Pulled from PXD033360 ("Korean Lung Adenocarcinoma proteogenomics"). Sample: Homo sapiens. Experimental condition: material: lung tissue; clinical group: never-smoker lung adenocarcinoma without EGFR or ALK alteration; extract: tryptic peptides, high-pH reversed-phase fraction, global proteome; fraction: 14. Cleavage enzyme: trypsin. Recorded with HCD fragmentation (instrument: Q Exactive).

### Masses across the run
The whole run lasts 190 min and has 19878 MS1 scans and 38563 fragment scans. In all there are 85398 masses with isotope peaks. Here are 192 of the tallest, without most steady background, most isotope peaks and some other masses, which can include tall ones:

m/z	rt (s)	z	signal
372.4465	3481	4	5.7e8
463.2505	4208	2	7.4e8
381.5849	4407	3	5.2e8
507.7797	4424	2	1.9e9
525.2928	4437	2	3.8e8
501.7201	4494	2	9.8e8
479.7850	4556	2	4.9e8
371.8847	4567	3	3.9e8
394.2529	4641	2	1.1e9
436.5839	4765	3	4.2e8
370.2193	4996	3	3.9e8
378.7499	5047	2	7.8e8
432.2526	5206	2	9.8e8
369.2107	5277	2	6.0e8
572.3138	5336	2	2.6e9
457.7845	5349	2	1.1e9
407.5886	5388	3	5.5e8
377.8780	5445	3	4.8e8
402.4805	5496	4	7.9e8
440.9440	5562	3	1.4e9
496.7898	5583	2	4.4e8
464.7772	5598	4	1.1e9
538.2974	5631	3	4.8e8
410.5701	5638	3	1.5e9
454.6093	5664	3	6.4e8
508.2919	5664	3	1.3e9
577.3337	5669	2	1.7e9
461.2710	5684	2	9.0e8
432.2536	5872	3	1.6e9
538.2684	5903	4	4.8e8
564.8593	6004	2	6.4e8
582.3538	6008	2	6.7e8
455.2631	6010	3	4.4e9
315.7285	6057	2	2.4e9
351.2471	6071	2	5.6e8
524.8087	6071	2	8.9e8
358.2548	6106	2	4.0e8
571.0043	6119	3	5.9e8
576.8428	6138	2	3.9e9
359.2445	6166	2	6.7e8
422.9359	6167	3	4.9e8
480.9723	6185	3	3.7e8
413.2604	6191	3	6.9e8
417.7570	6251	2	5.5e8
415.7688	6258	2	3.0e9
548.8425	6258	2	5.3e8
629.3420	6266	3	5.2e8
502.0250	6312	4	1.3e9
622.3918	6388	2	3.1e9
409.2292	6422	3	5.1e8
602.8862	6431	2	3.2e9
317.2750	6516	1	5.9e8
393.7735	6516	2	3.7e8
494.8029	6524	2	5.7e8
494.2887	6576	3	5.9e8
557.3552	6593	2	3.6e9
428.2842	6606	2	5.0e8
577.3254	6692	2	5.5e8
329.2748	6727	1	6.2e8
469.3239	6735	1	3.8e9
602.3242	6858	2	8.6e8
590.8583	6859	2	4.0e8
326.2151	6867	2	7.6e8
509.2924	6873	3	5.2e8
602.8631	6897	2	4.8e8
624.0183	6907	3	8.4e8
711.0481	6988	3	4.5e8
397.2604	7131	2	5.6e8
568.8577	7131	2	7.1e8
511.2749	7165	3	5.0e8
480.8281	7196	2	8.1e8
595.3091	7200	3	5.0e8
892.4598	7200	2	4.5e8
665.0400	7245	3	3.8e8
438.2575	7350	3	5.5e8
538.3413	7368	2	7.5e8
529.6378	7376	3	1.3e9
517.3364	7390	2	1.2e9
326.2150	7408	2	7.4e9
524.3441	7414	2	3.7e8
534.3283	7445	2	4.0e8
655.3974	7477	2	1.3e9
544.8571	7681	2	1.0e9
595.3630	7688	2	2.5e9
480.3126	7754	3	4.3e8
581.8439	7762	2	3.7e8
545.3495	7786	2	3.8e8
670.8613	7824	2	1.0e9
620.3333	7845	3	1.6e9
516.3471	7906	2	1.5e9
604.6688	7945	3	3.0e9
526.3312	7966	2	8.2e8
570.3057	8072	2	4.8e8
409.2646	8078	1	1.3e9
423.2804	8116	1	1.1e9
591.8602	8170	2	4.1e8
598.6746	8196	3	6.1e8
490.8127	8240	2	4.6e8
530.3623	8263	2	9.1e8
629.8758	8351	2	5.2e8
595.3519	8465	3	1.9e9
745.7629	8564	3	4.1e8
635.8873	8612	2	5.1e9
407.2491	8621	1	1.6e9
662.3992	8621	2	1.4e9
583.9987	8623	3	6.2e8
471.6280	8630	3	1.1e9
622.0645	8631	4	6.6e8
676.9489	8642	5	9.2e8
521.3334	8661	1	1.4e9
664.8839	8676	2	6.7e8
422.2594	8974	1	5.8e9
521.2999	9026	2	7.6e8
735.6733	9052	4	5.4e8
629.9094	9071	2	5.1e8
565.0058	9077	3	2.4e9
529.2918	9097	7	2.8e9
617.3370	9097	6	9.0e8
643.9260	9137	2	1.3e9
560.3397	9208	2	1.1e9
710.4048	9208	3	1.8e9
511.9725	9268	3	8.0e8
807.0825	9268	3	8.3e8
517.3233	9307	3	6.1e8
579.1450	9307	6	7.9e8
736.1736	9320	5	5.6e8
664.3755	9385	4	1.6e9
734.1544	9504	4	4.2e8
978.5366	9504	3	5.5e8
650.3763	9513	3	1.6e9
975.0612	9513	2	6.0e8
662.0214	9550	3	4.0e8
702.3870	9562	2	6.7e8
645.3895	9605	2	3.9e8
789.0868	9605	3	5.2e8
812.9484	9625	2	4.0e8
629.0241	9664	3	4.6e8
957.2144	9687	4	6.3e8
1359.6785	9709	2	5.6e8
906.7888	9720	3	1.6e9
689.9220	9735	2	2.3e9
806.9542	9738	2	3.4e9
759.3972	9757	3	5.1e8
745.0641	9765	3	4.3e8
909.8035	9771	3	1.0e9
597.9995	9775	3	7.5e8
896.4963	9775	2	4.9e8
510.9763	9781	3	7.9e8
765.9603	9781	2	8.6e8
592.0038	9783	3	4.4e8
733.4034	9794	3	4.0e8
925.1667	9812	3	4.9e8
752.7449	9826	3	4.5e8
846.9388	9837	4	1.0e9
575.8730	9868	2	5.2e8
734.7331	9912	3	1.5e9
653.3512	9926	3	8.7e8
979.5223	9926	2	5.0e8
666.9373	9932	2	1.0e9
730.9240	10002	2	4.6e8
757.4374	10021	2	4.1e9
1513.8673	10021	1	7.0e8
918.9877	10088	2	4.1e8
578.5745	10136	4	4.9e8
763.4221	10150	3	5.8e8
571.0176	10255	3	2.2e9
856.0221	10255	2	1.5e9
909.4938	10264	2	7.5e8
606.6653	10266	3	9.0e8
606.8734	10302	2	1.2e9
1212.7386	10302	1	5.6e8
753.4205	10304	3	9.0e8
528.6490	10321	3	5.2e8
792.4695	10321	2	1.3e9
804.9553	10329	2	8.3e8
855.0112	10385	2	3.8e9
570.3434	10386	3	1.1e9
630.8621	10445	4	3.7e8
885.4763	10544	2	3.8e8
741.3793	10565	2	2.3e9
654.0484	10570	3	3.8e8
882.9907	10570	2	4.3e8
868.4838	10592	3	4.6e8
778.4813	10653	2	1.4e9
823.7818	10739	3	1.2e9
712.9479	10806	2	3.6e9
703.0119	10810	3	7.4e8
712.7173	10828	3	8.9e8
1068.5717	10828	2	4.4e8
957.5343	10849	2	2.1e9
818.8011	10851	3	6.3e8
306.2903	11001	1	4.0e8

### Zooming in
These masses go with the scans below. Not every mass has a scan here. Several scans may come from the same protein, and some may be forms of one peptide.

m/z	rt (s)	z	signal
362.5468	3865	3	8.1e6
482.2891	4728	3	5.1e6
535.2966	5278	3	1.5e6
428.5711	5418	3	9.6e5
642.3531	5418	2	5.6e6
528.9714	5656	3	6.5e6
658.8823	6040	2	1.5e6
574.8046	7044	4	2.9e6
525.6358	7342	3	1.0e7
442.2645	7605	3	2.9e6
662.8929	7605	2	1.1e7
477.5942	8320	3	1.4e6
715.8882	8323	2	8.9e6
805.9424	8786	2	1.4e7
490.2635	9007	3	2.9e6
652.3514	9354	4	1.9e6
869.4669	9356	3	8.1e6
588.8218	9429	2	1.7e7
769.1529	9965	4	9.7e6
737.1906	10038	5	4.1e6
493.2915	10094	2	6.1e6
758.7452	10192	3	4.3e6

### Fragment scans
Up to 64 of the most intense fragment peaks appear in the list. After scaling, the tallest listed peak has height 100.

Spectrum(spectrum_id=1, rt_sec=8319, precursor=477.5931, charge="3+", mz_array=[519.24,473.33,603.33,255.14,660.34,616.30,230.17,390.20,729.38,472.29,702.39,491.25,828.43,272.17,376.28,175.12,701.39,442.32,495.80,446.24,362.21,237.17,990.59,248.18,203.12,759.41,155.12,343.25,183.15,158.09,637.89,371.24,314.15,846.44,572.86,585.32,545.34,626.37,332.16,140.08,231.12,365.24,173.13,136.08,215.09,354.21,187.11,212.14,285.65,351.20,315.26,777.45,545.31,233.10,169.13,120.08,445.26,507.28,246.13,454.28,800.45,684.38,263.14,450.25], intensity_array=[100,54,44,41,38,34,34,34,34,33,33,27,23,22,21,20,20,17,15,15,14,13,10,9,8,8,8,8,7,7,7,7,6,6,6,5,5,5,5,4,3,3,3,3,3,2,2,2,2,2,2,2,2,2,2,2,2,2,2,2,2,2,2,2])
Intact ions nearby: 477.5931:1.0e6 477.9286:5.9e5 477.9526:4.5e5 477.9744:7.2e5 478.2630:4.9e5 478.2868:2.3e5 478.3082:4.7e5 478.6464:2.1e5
Candidates: {"[TMT6plex]-C[Carbamidomethyl]EPIVMTVPR": "99%"}
From: Coronin-1B (CORO1B, Q9BR76)
Peak annotations: y1 175.12, y2 272.17, y3 371.24, y4 472.29, y5 603.33, y6 702.39, b1 390.20, b2 519.24, b3 616.30, b4 729.38, y1-NH3 158.09, y2-NH3 255.14, y3-NH3 354.21, y4-H2O 454.28, y5-H2O 585.32, y6-H2O 684.38, a1 362.21, a2 491.25, a4 701.39, internal VM-CO 203.12, internal MT-H2O 215.09, internal VM 231.12, internal MT 233.10, internal VMT-H2O 314.15, internal VMT 332.16, cleaved tag 230.17

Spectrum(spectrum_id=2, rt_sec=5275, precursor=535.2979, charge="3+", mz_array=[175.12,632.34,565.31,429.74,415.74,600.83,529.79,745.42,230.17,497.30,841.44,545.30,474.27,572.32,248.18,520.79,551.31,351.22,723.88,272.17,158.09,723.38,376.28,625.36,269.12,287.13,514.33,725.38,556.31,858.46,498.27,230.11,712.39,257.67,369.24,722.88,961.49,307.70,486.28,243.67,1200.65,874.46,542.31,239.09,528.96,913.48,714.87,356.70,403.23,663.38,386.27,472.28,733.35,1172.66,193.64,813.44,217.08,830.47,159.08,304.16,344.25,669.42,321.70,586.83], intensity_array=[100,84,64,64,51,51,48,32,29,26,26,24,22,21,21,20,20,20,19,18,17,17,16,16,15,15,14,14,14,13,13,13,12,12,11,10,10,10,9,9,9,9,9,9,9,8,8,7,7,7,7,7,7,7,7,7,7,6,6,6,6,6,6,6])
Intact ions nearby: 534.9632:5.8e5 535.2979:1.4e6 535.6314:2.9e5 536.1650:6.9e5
Candidates: {"[TMT6plex]-RQQSEISAAVER isolated at M+1": "99%"}
From: Protein PRRC2C (PRRC2C, Q9Y520)
Peak annotations: y1 175.12, y2 304.16, y3 403.23, y4 474.27, y5 545.30, y6 632.34, y7 745.42, y8 874.46, y9 961.49, b1 386.27, b1++ 193.64, b2 514.33, b2++ 257.67, b3++ 321.70, b5 858.46, b5++ 429.74, b6++ 486.28, b7++ 529.79, b8++ 565.31, b9 1200.65, b9++ 600.83, y1-NH3 158.09, y2-NH3 287.13, b2-NH3 497.30, b3-NH3 625.36, b4-NH3 712.39, b4-NH3++ 356.70, b5-NH3 841.44, b7-H2O++ 520.79, b8-H2O++ 556.31, a5 830.47, a9 1172.66, precursor-H2O+++ 528.96, internal SA 159.08, internal SE 217.08, internal SAA 230.11, cleaved tag 230.17

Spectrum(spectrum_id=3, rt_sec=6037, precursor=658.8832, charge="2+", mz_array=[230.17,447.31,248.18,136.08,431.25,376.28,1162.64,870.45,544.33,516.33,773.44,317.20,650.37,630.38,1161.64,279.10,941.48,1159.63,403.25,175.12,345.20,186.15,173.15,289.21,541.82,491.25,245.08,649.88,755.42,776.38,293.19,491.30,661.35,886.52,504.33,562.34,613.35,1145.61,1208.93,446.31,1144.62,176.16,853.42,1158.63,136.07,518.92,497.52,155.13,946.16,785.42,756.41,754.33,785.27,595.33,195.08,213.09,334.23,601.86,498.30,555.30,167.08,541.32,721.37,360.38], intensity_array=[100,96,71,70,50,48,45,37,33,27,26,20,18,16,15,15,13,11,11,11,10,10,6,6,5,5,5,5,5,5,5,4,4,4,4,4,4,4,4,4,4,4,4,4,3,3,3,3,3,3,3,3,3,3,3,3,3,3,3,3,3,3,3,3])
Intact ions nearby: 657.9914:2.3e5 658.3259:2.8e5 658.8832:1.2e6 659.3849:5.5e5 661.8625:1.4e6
Candidates: {"[TMT6plex]-SNLNPDAK[TMT6plex]": "98%"}
From: Polyadenylate-binding protein-interacting protein 2B (PAIP2B, Q9ULR5)
Peak annotations: y1 376.28, y2 447.31, y3 562.34, y5 773.44, y6 886.52, b1 317.20, b2 431.25, b3 544.33, b5 755.42, b6 870.45, b7 941.48, y5-NH3 756.41, b6-NH3 853.42, a1 289.21, a2 403.25, a3 516.33, precursor-H2O++ 649.88, precursor-NH3++ 650.37, internal PD 213.09, cleaved tag 230.17

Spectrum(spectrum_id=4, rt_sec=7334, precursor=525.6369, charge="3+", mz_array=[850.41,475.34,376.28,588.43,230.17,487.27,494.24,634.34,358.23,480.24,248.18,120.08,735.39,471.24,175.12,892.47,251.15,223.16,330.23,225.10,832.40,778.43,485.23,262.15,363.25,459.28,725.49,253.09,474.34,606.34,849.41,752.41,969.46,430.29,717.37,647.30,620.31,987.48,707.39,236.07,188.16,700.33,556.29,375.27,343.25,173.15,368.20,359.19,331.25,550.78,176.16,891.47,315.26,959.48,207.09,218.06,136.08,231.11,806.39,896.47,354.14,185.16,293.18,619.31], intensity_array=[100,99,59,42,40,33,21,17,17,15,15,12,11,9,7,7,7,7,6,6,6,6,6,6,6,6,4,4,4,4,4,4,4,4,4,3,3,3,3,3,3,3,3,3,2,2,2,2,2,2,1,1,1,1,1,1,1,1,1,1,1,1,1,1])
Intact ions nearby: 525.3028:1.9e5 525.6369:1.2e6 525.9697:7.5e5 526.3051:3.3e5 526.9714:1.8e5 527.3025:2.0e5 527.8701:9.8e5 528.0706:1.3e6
Candidates: {"[TMT6plex]-QEFTDHLVK[TMT6plex]": "99%"}
From: Small ribosomal subunit protein uS5 (RPS2, P15880)
Peak annotations: y1 376.28, y2 475.34, y3 588.43, y4 725.49, y4++ 363.25, b1 358.23, b2 487.27, b3 634.34, b4 735.39, b5 850.41, b6 987.48, b6++ 494.24, b7++ 550.78, b4-H2O 717.37, b5-H2O 832.40, b6-H2O 969.46, b6-H2O++ 485.23, a1 330.23, a2 459.28, a3 606.34, a4 707.39, a6 959.48, internal HL-CO 223.16, internal DH-CO 225.10, internal HL 251.15, internal DH 253.09, internal TDH 354.14, immonium F 120.08, cleaved tag 230.17

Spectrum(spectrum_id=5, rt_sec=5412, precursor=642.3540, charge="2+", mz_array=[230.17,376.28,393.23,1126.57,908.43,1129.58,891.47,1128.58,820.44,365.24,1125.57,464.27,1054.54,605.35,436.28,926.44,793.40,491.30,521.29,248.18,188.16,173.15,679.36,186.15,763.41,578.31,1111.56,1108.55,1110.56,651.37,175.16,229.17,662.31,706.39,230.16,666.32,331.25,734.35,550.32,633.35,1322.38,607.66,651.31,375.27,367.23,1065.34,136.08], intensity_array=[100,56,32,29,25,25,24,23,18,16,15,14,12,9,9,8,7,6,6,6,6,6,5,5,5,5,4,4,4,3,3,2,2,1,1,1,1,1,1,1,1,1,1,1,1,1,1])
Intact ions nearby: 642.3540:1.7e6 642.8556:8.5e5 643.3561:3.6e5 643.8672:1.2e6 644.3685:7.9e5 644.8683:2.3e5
Candidates: {"[TMT6plex]-YAGGTNDK[TMT6plex]": "99%"}
From: Heme-binding protein 1 (HEBP1, Q9NRV9)
Peak annotations: y1 376.28, y2 491.30, y3 605.35, y4 706.39, y5 763.41, y6 820.44, y7 891.47, b1 393.23, b2 464.27, b3 521.29, b4 578.31, b5 679.36, b6 793.40, b7 908.43, a1 365.24, a2 436.28, a4 550.32, a5 651.37, precursor-H2O++ 633.35, immonium Y 136.08, cleaved tag 230.17

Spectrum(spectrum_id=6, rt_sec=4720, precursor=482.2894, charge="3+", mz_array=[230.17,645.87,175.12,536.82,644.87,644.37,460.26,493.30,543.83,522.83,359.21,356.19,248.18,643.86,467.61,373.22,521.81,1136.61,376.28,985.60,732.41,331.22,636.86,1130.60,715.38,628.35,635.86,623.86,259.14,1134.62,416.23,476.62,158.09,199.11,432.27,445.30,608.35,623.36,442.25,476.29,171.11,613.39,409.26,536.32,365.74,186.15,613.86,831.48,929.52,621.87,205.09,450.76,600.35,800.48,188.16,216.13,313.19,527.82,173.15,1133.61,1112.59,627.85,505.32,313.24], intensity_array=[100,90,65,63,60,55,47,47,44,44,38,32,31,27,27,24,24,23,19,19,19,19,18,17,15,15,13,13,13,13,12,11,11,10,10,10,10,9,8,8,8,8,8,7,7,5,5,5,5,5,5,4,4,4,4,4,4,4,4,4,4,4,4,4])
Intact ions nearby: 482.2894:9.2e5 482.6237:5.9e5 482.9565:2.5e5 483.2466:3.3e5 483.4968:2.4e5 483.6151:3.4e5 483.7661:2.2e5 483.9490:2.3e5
Candidates: {"[TMT6plex]-ETPASK[TMT6plex]PTR": "99%"}
From: CapZ-interacting protein (RCSD1, Q6JBY9)
Peak annotations: y1 175.12, y3 373.22, y4++ 365.74, y5++ 409.26, y7 985.60, y7++ 493.30, y8++ 543.83, b1 359.21, b2 460.26, b4 628.35, b5 715.38, b6++ 536.82, y1-NH3 158.09, y2-NH3 259.14, y3-NH3 356.19, y5-NH3 800.48, b2-H2O 442.25, b6-H2O++ 527.82, a1 331.22, a2 432.27, a4 600.35, precursor-H2O+++ 476.29, precursor-NH3+++ 476.62, internal TP-CO 171.11, internal TP 199.11, internal SK[TMT6plex] 445.30, internal PASK[TMT6plex] 613.39, cleaved tag 230.17

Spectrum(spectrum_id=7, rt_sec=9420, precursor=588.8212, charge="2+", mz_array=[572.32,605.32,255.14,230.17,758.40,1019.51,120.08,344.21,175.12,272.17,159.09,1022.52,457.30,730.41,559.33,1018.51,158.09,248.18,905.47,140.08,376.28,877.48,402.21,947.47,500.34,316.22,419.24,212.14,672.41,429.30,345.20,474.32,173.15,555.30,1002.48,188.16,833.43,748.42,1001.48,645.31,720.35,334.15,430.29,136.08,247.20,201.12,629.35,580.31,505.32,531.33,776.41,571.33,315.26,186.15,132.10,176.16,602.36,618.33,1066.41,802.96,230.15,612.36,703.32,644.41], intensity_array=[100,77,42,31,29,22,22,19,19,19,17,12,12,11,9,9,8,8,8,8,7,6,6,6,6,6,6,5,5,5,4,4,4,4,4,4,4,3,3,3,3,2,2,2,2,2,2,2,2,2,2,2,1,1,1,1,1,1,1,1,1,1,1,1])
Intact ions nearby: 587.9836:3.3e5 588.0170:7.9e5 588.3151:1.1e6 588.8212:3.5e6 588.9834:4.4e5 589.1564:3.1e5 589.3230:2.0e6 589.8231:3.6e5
Candidates: {"[TMT6plex]-NLDWFPR": "99%"}
From: Inositol 1,4,5-trisphosphate-gated calcium channel ITPR3 (ITPR3, Q14573) (or a close relative)
Peak annotations: y1 175.12, y2 272.17, y3 419.24, y4 605.32, y5 720.35, y6 833.43, b1 344.21, b2 457.30, b3 572.32, b4 758.40, b5 905.47, y1-NH3 158.09, y2-NH3 255.14, y3-NH3 402.21, y5-NH3 703.32, b3-NH3 555.30, a1 316.22, a2 429.30, a4 730.41, a5 877.48, precursor-NH3++ 580.31, internal WF 334.15, immonium F 120.08, immonium W 159.09, cleaved tag 230.17

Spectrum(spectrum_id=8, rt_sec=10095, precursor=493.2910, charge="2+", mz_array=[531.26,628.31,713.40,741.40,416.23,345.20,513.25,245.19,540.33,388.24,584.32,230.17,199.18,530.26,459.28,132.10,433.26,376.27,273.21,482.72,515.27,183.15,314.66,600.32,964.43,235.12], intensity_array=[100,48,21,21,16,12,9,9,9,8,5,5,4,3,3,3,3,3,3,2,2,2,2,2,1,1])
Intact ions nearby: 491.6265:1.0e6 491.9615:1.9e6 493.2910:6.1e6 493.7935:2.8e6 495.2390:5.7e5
Candidates: {"[TMT6plex]-DADPILI": "99%"}
From: Coronin-1B (CORO1B, Q9BR76)
Peak annotations: y1 132.10, y2 245.19, b1 345.20, b2 416.23, b3 531.26, b4 628.31, b5 741.40, b3-H2O 513.25, a2 388.24, a4 600.32, a5 713.40, cleaved tag 230.17

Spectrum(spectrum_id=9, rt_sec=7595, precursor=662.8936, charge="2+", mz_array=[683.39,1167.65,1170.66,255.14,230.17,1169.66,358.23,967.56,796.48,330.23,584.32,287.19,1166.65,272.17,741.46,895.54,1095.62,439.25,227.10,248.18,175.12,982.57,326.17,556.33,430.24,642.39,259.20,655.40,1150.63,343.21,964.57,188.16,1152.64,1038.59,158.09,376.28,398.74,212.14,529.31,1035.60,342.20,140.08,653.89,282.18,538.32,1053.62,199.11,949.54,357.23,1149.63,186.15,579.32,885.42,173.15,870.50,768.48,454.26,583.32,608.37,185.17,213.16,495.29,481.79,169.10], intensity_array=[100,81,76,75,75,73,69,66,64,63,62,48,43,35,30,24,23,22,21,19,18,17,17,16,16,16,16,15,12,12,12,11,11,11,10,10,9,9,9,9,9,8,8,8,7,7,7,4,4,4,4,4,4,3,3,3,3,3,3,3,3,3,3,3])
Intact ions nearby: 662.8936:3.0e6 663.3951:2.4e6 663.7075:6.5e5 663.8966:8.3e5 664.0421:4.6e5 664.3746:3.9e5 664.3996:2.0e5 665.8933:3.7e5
Candidates: {"[TMT6plex]-GAPEVLVSAPR": "99%"}
From: Protein O-glucosyltransferase 3 (POGLUT3, Q7Z4H8)
Peak annotations: y1 175.12, y2 272.17, y3 343.21, y4 430.24, y5 529.31, y6 642.39, y7 741.46, y8 870.50, y9 967.56, y10 1038.59, b1 287.19, b2 358.23, b4 584.32, b5 683.39, b6 796.48, b7 895.54, b8 982.57, b9 1053.62, y1-NH3 158.09, y2-NH3 255.14, y9-H2O 949.54, b8-H2O 964.57, b9-H2O 1035.60, a1 259.20, a2 330.23, a4 556.33, a5 655.40, a6 768.48, precursor-H2O++ 653.89, internal AP 169.10, internal VL-CO 185.17, internal PE-CO 199.11, internal VL 213.16, internal PE 227.10, internal PEV 326.17, internal EVL 342.20, internal PEVL 439.25, internal PEVLV 538.32, cleaved tag 230.17

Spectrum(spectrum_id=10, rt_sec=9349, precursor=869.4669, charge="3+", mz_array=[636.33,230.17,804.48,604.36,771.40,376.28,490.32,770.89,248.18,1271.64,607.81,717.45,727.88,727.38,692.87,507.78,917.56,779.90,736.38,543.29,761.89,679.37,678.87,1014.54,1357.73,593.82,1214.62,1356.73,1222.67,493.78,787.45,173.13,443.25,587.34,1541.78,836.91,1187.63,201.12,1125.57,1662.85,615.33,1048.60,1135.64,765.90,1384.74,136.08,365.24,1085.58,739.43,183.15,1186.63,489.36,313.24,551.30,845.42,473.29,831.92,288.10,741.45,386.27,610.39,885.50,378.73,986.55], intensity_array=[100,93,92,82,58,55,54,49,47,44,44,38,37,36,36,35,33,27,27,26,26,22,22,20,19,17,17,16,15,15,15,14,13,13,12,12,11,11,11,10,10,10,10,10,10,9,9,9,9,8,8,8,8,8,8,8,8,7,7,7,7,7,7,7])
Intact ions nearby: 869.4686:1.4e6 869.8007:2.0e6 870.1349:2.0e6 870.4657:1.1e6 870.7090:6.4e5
Candidates: {"[TMT6plex]-RIQEEEAEGISSMLSLNNK[TMT6plex]": "99%"}
From: Inositol 1,4,5-trisphosphate-gated calcium channel ITPR3 (ITPR3, Q14573)
Peak annotations: y1 376.28, y2 490.32, y3 604.36, y4 717.45, y5 804.48, y6 917.56, y7 1048.60, y8 1135.64, y9 1222.67, b1 386.27, b4++ 378.73, b5 885.50, b5++ 443.25, b6 1014.54, b6++ 507.78, b7 1085.58, b7++ 543.29, b8 1214.62, b8++ 607.81, b9 1271.64, b9++ 636.33, b10 1384.74, b10++ 692.87, b11++ 736.38, b12++ 779.90, b13++ 845.42, y2-NH3 473.29, y3-NH3 587.34, y5-NH3 787.45, b3-NH3 610.39, b4-NH3 739.43, b11-H2O++ 727.38, b12-NH3 1541.78, b12-H2O++ 770.89, b13-NH3++ 836.91, a6 986.55, a8 1186.63, a10 1356.73, internal IS-CO 173.13, internal IS 201.12, cleaved tag 230.17, b11-H2O++ 13C 727.88, b12-H2O++ 13C 771.40, a8 13C 1187.63, a10 13C 1357.73

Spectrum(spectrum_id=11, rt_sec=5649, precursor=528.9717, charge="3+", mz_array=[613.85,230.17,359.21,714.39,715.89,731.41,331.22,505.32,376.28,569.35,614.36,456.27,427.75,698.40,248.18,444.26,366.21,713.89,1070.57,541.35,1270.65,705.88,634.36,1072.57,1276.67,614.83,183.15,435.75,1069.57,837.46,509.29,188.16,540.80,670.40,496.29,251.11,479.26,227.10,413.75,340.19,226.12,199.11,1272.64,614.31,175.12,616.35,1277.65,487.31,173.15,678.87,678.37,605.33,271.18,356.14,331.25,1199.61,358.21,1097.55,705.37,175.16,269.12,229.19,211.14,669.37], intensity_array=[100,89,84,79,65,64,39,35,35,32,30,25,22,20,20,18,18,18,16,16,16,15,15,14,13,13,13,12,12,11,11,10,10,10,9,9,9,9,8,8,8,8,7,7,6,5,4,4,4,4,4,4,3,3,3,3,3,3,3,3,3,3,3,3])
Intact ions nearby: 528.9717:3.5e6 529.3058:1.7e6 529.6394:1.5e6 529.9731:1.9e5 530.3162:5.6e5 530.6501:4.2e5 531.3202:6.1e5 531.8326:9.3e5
Candidates: {"[TMT6plex]-EPIERPEEK[TMT6plex]": "99%"}
From: Protein PRRC2C (PRRC2C, Q9Y520)
Peak annotations: y1 376.28, y2 505.32, y3 634.36, y4 731.41, y4++ 366.21, y5++ 444.26, y8++ 613.85, b1 359.21, b2 456.27, b3 569.35, b4 698.40, b5++ 427.75, b7++ 540.80, y2-H2O 487.31, y3-H2O 616.35, y4-NH3 714.39, y5-NH3++ 435.75, y8-NH3++ 605.33, b5-NH3 837.46, a1 331.22, a3 541.35, a4 670.40, internal PI-CO 183.15, internal PE-CO 199.11, internal PI 211.14, internal PE 227.10, internal PIE 340.19, internal PEE 356.14, internal PIER 496.29, cleaved tag 230.17

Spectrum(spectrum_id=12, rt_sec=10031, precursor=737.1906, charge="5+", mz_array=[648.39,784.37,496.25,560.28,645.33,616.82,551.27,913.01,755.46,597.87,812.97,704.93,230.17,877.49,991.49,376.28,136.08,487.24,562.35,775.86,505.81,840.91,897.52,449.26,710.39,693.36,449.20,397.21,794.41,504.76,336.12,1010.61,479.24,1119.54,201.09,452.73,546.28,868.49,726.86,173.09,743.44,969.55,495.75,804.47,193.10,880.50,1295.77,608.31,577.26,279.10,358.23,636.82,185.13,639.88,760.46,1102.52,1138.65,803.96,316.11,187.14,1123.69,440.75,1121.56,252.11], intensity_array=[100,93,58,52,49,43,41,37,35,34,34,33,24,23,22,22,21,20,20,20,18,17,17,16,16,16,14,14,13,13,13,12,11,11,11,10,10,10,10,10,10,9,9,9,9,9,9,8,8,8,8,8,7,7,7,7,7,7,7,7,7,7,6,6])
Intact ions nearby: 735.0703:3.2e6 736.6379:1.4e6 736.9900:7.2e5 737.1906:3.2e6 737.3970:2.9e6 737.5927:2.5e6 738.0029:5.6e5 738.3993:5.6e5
Candidates: {"[TMT6plex]-QFGMM[Oxidation]QSQIGYDILAEDTITALLHNNRK[TMT6plex]": "95%"}
From: Inositol 1,4,5-trisphosphate-gated calcium channel ITPR3 (ITPR3, Q14573)
Peak annotations: y1 376.28, y4 760.46, y5 897.52, y5++ 449.26, y6 1010.61, y6++ 505.81, y7 1123.69, y7++ 562.35, y8++ 597.87, y9 1295.77, y9++ 648.39, y10++ 704.93, y11++ 755.46, y12++ 812.97, y13++ 877.49, y14++ 913.01, y15++ 969.55, b1 358.23, b4 693.36, y4-NH3 743.44, y5-NH3 880.50, y5-NH3++ 440.75, y9-NH3++ 639.88, y12-H2O++ 803.96, y13-H2O++ 868.49, b7-CH4SO 991.49, b8-CH4SO 1119.54, internal TA 173.09, internal LA 185.13, internal AE 201.09, internal HN 252.11, internal YD 279.10, internal AED 316.11, internal GYD 336.12, internal IGYD 449.20, internal LHNN 479.24, immonium Y 136.08, cleaved tag 230.17, y12-H2O++ 13C 804.47

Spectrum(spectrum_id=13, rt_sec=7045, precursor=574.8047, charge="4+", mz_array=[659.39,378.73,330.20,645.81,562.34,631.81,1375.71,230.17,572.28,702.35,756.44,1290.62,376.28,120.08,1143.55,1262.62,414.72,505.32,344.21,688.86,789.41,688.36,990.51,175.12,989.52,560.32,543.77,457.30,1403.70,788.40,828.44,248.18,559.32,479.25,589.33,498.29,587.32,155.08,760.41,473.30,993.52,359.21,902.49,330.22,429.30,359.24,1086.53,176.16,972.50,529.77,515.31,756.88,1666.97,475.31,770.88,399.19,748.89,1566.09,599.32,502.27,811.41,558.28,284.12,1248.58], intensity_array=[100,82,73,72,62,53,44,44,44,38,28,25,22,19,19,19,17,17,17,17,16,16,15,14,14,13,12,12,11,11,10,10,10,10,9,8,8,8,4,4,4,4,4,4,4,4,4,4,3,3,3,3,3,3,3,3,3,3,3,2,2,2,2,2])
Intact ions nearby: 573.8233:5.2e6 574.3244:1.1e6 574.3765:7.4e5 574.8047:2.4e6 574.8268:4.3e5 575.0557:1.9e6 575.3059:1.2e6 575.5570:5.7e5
Candidates: {"[TMT6plex]-ERPTDEEGFLHPPGEK[TMT6plex]": "99%"}
From: Inositol 1,4,5-trisphosphate-gated calcium channel ITPR3 (ITPR3, Q14573)
Peak annotations: y1 376.28, y2 505.32, y3 562.34, y4 659.39, y4++ 330.20, y5 756.44, y5++ 378.73, b1 359.21, b2 515.31, b5 828.44, b5++ 414.72, b6++ 479.25, b7 1086.53, b7++ 543.77, b8 1143.55, b8++ 572.28, b9 1290.62, b9++ 645.81, b10 1403.70, b10++ 702.35, b11++ 770.88, b2-NH3 498.29, b5-NH3 811.41, a9 1262.62, a10 1375.71, internal PG 155.08, internal PGE 284.12, immonium F 120.08, cleaved tag 230.17

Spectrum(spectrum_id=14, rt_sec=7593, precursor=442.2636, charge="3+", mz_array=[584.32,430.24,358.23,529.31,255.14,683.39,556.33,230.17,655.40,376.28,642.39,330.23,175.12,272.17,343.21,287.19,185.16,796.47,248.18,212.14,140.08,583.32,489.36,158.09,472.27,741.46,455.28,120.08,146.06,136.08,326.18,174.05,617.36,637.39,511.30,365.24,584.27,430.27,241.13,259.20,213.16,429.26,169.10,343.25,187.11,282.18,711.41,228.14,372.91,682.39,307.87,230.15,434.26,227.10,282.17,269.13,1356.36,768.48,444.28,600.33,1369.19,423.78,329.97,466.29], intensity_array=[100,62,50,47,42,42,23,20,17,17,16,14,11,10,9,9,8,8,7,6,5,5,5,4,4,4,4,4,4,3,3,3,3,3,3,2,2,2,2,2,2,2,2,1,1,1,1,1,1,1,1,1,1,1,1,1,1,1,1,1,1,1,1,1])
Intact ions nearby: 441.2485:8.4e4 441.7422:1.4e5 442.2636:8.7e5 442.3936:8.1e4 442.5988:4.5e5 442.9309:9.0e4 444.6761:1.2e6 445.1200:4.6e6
Same neutral mass as scan 9, at another charge and at about the same time. Shared peaks include scan 9's b6, y1, y2, y3, y4, y5, y6 and y7.
Candidates: {"[TMT6plex]-GAPEVLVSAPR": "99%"}
From: Protein O-glucosyltransferase 3 (POGLUT3, Q7Z4H8)
Peak annotations: y1 175.12, y2 272.17, y3 343.21, y4 430.24, y5 529.31, y6 642.39, y7 741.46, b1 287.19, b2 358.23, b3 455.28, b4 584.32, b5 683.39, b6 796.47, y1-NH3 158.09, y2-NH3 255.14, y3-NH3 326.18, y5-H2O 511.30, a1 259.20, a2 330.23, a4 556.33, a5 655.40, a6 768.48, internal AP 169.10, internal VL-CO 185.16, internal VS 187.11, internal VL 213.16, internal PE 227.10, cleaved tag 230.17

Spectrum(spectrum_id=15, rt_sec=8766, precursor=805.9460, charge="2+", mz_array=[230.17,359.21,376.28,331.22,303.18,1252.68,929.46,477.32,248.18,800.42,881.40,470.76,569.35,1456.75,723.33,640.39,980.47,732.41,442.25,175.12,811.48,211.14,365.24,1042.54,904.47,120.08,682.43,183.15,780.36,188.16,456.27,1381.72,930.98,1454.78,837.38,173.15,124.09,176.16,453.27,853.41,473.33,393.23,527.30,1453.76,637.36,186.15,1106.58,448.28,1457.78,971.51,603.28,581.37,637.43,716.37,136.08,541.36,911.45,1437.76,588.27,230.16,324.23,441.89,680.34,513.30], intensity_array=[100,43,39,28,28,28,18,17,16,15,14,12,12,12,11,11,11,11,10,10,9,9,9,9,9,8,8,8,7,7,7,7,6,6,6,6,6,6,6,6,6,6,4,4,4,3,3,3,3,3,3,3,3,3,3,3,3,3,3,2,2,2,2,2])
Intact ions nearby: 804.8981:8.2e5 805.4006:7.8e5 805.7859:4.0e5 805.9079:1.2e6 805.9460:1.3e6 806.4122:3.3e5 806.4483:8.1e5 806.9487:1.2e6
Candidates: {"[TMT6plex]-EPLLEC[Carbamidomethyl]YTK[TMT6plex]": "99%"}
From: tRNA (adenine(58)-N(1))-methyltransferase non-catalytic subunit TRM6 (TRMT6, Q9UJA5)
Peak annotations: y1 376.28, y2 477.32, y3 640.39, y4 800.42, y5 929.46, y6 1042.54, y8 1252.68, b1 359.21, b2 456.27, b3 569.35, b4 682.43, b5 811.48, b6 971.51, y5-H2O 911.45, a1 331.22, a3 541.36, internal PLL 324.23, internal PLLE 453.27, immonium Y 136.08, cleaved tag 230.17

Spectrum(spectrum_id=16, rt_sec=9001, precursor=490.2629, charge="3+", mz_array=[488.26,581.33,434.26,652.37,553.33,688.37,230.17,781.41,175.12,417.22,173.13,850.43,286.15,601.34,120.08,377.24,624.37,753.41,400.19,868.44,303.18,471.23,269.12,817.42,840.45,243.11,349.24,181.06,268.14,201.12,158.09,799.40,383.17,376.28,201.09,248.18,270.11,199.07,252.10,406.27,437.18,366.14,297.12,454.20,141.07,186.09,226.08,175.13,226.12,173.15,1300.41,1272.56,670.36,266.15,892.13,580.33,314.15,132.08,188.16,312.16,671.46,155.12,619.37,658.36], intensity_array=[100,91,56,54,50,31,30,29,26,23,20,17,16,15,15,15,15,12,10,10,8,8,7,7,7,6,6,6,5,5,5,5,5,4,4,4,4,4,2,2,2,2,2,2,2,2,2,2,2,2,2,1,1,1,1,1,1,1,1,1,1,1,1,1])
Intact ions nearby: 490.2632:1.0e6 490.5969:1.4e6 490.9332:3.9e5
Candidates: {"[TMT6plex]-FGFAESIANQR": "99%"}
From: Exosome complex component RRP45 (EXOSC9, Q06265)
Peak annotations: y1 175.12, y2 303.18, y3 417.22, y4 488.26, y5 601.34, y6 688.37, y7 817.42, b1 377.24, b2 434.26, b3 581.33, b4 652.37, b5 781.41, b6 868.44, y1-NH3 158.09, y2-NH3 286.15, y3-NH3 400.19, y4-NH3 471.23, y6-H2O 670.36, y7-H2O 799.40, b6-H2O 850.43, a1 349.24, a2 406.27, a3 553.33, a4 624.37, a5 753.41, a6 840.45, internal SI-CO 173.13, internal AN 186.09, internal AE 201.09, internal SI 201.12, internal NQ 243.11, internal ANQ 314.15, immonium F 120.08, cleaved tag 230.17

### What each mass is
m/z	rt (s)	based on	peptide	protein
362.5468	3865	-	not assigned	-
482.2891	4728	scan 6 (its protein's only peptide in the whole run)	[TMT6plex]-ETPASK[TMT6plex]PTR	RCSD1 (rests on one peptide)
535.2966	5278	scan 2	[TMT6plex]-RQQSEISAAVER isolated at M+1	PRRC2C
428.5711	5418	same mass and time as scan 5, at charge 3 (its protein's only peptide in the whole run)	[TMT6plex]-YAGGTNDK[TMT6plex]	HEBP1 (rests on one peptide)
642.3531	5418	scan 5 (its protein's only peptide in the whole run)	[TMT6plex]-YAGGTNDK[TMT6plex]	HEBP1 (rests on one peptide)
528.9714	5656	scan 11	[TMT6plex]-EPIERPEEK[TMT6plex]	PRRC2C
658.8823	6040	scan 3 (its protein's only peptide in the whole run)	[TMT6plex]-SNLNPDAK[TMT6plex]	PAIP2B (rests on one peptide)
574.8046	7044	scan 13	[TMT6plex]-ERPTDEEGFLHPPGEK[TMT6plex]	ITPR3
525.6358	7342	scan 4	[TMT6plex]-QEFTDHLVK[TMT6plex]	RPS2
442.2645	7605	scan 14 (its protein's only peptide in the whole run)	[TMT6plex]-GAPEVLVSAPR	POGLUT3 (rests on one peptide)
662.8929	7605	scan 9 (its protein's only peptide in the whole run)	[TMT6plex]-GAPEVLVSAPR	POGLUT3 (rests on one peptide)
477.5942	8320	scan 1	[TMT6plex]-C[Carbamidomethyl]EPIVMTVPR	CORO1B
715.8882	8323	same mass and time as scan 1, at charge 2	[TMT6plex]-C[Carbamidomethyl]EPIVMTVPR	CORO1B
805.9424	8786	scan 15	[TMT6plex]-EPLLEC[Carbamidomethyl]YTK[TMT6plex]	TRMT6
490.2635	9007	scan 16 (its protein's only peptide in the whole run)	[TMT6plex]-FGFAESIANQR	EXOSC9 (rests on one peptide)
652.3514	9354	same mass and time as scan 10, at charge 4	[TMT6plex]-RIQEEEAEGISSMLSLNNK[TMT6plex]	ITPR3
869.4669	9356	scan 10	[TMT6plex]-RIQEEEAEGISSMLSLNNK[TMT6plex]	ITPR3
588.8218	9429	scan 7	[TMT6plex]-NLDWFPR	ITPR3 (or a close relative)
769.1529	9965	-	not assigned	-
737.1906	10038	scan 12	[TMT6plex]-QFGMM[Oxidation]QSQIGYDILAEDTITALLHNNRK[TMT6plex]	ITPR3
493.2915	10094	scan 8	[TMT6plex]-DADPILI	CORO1B
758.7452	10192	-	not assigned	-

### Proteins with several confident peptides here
- Scans 1 and 8: 2 peptides of Coronin-1B (CORO1B, Q9BR76). These scans cover residues 345-354 and 384-390 of its 489 residues.
- Scans 2 and 11: 2 peptides of Protein PRRC2C (PRRC2C, Q9Y520). These scans cover residues 450-461 and 958-966 of its 2896 residues.
- Scans 7, 10, 12 and 13: 4 peptides of Inositol 1,4,5-trisphosphate-gated calcium channel ITPR3 (ITPR3, Q14573). These scans cover residues 577-604, 1149-1164, 2076-2094 and 2598-2604 of its 2671 residues. 1 of the peptides could also come from a close relative.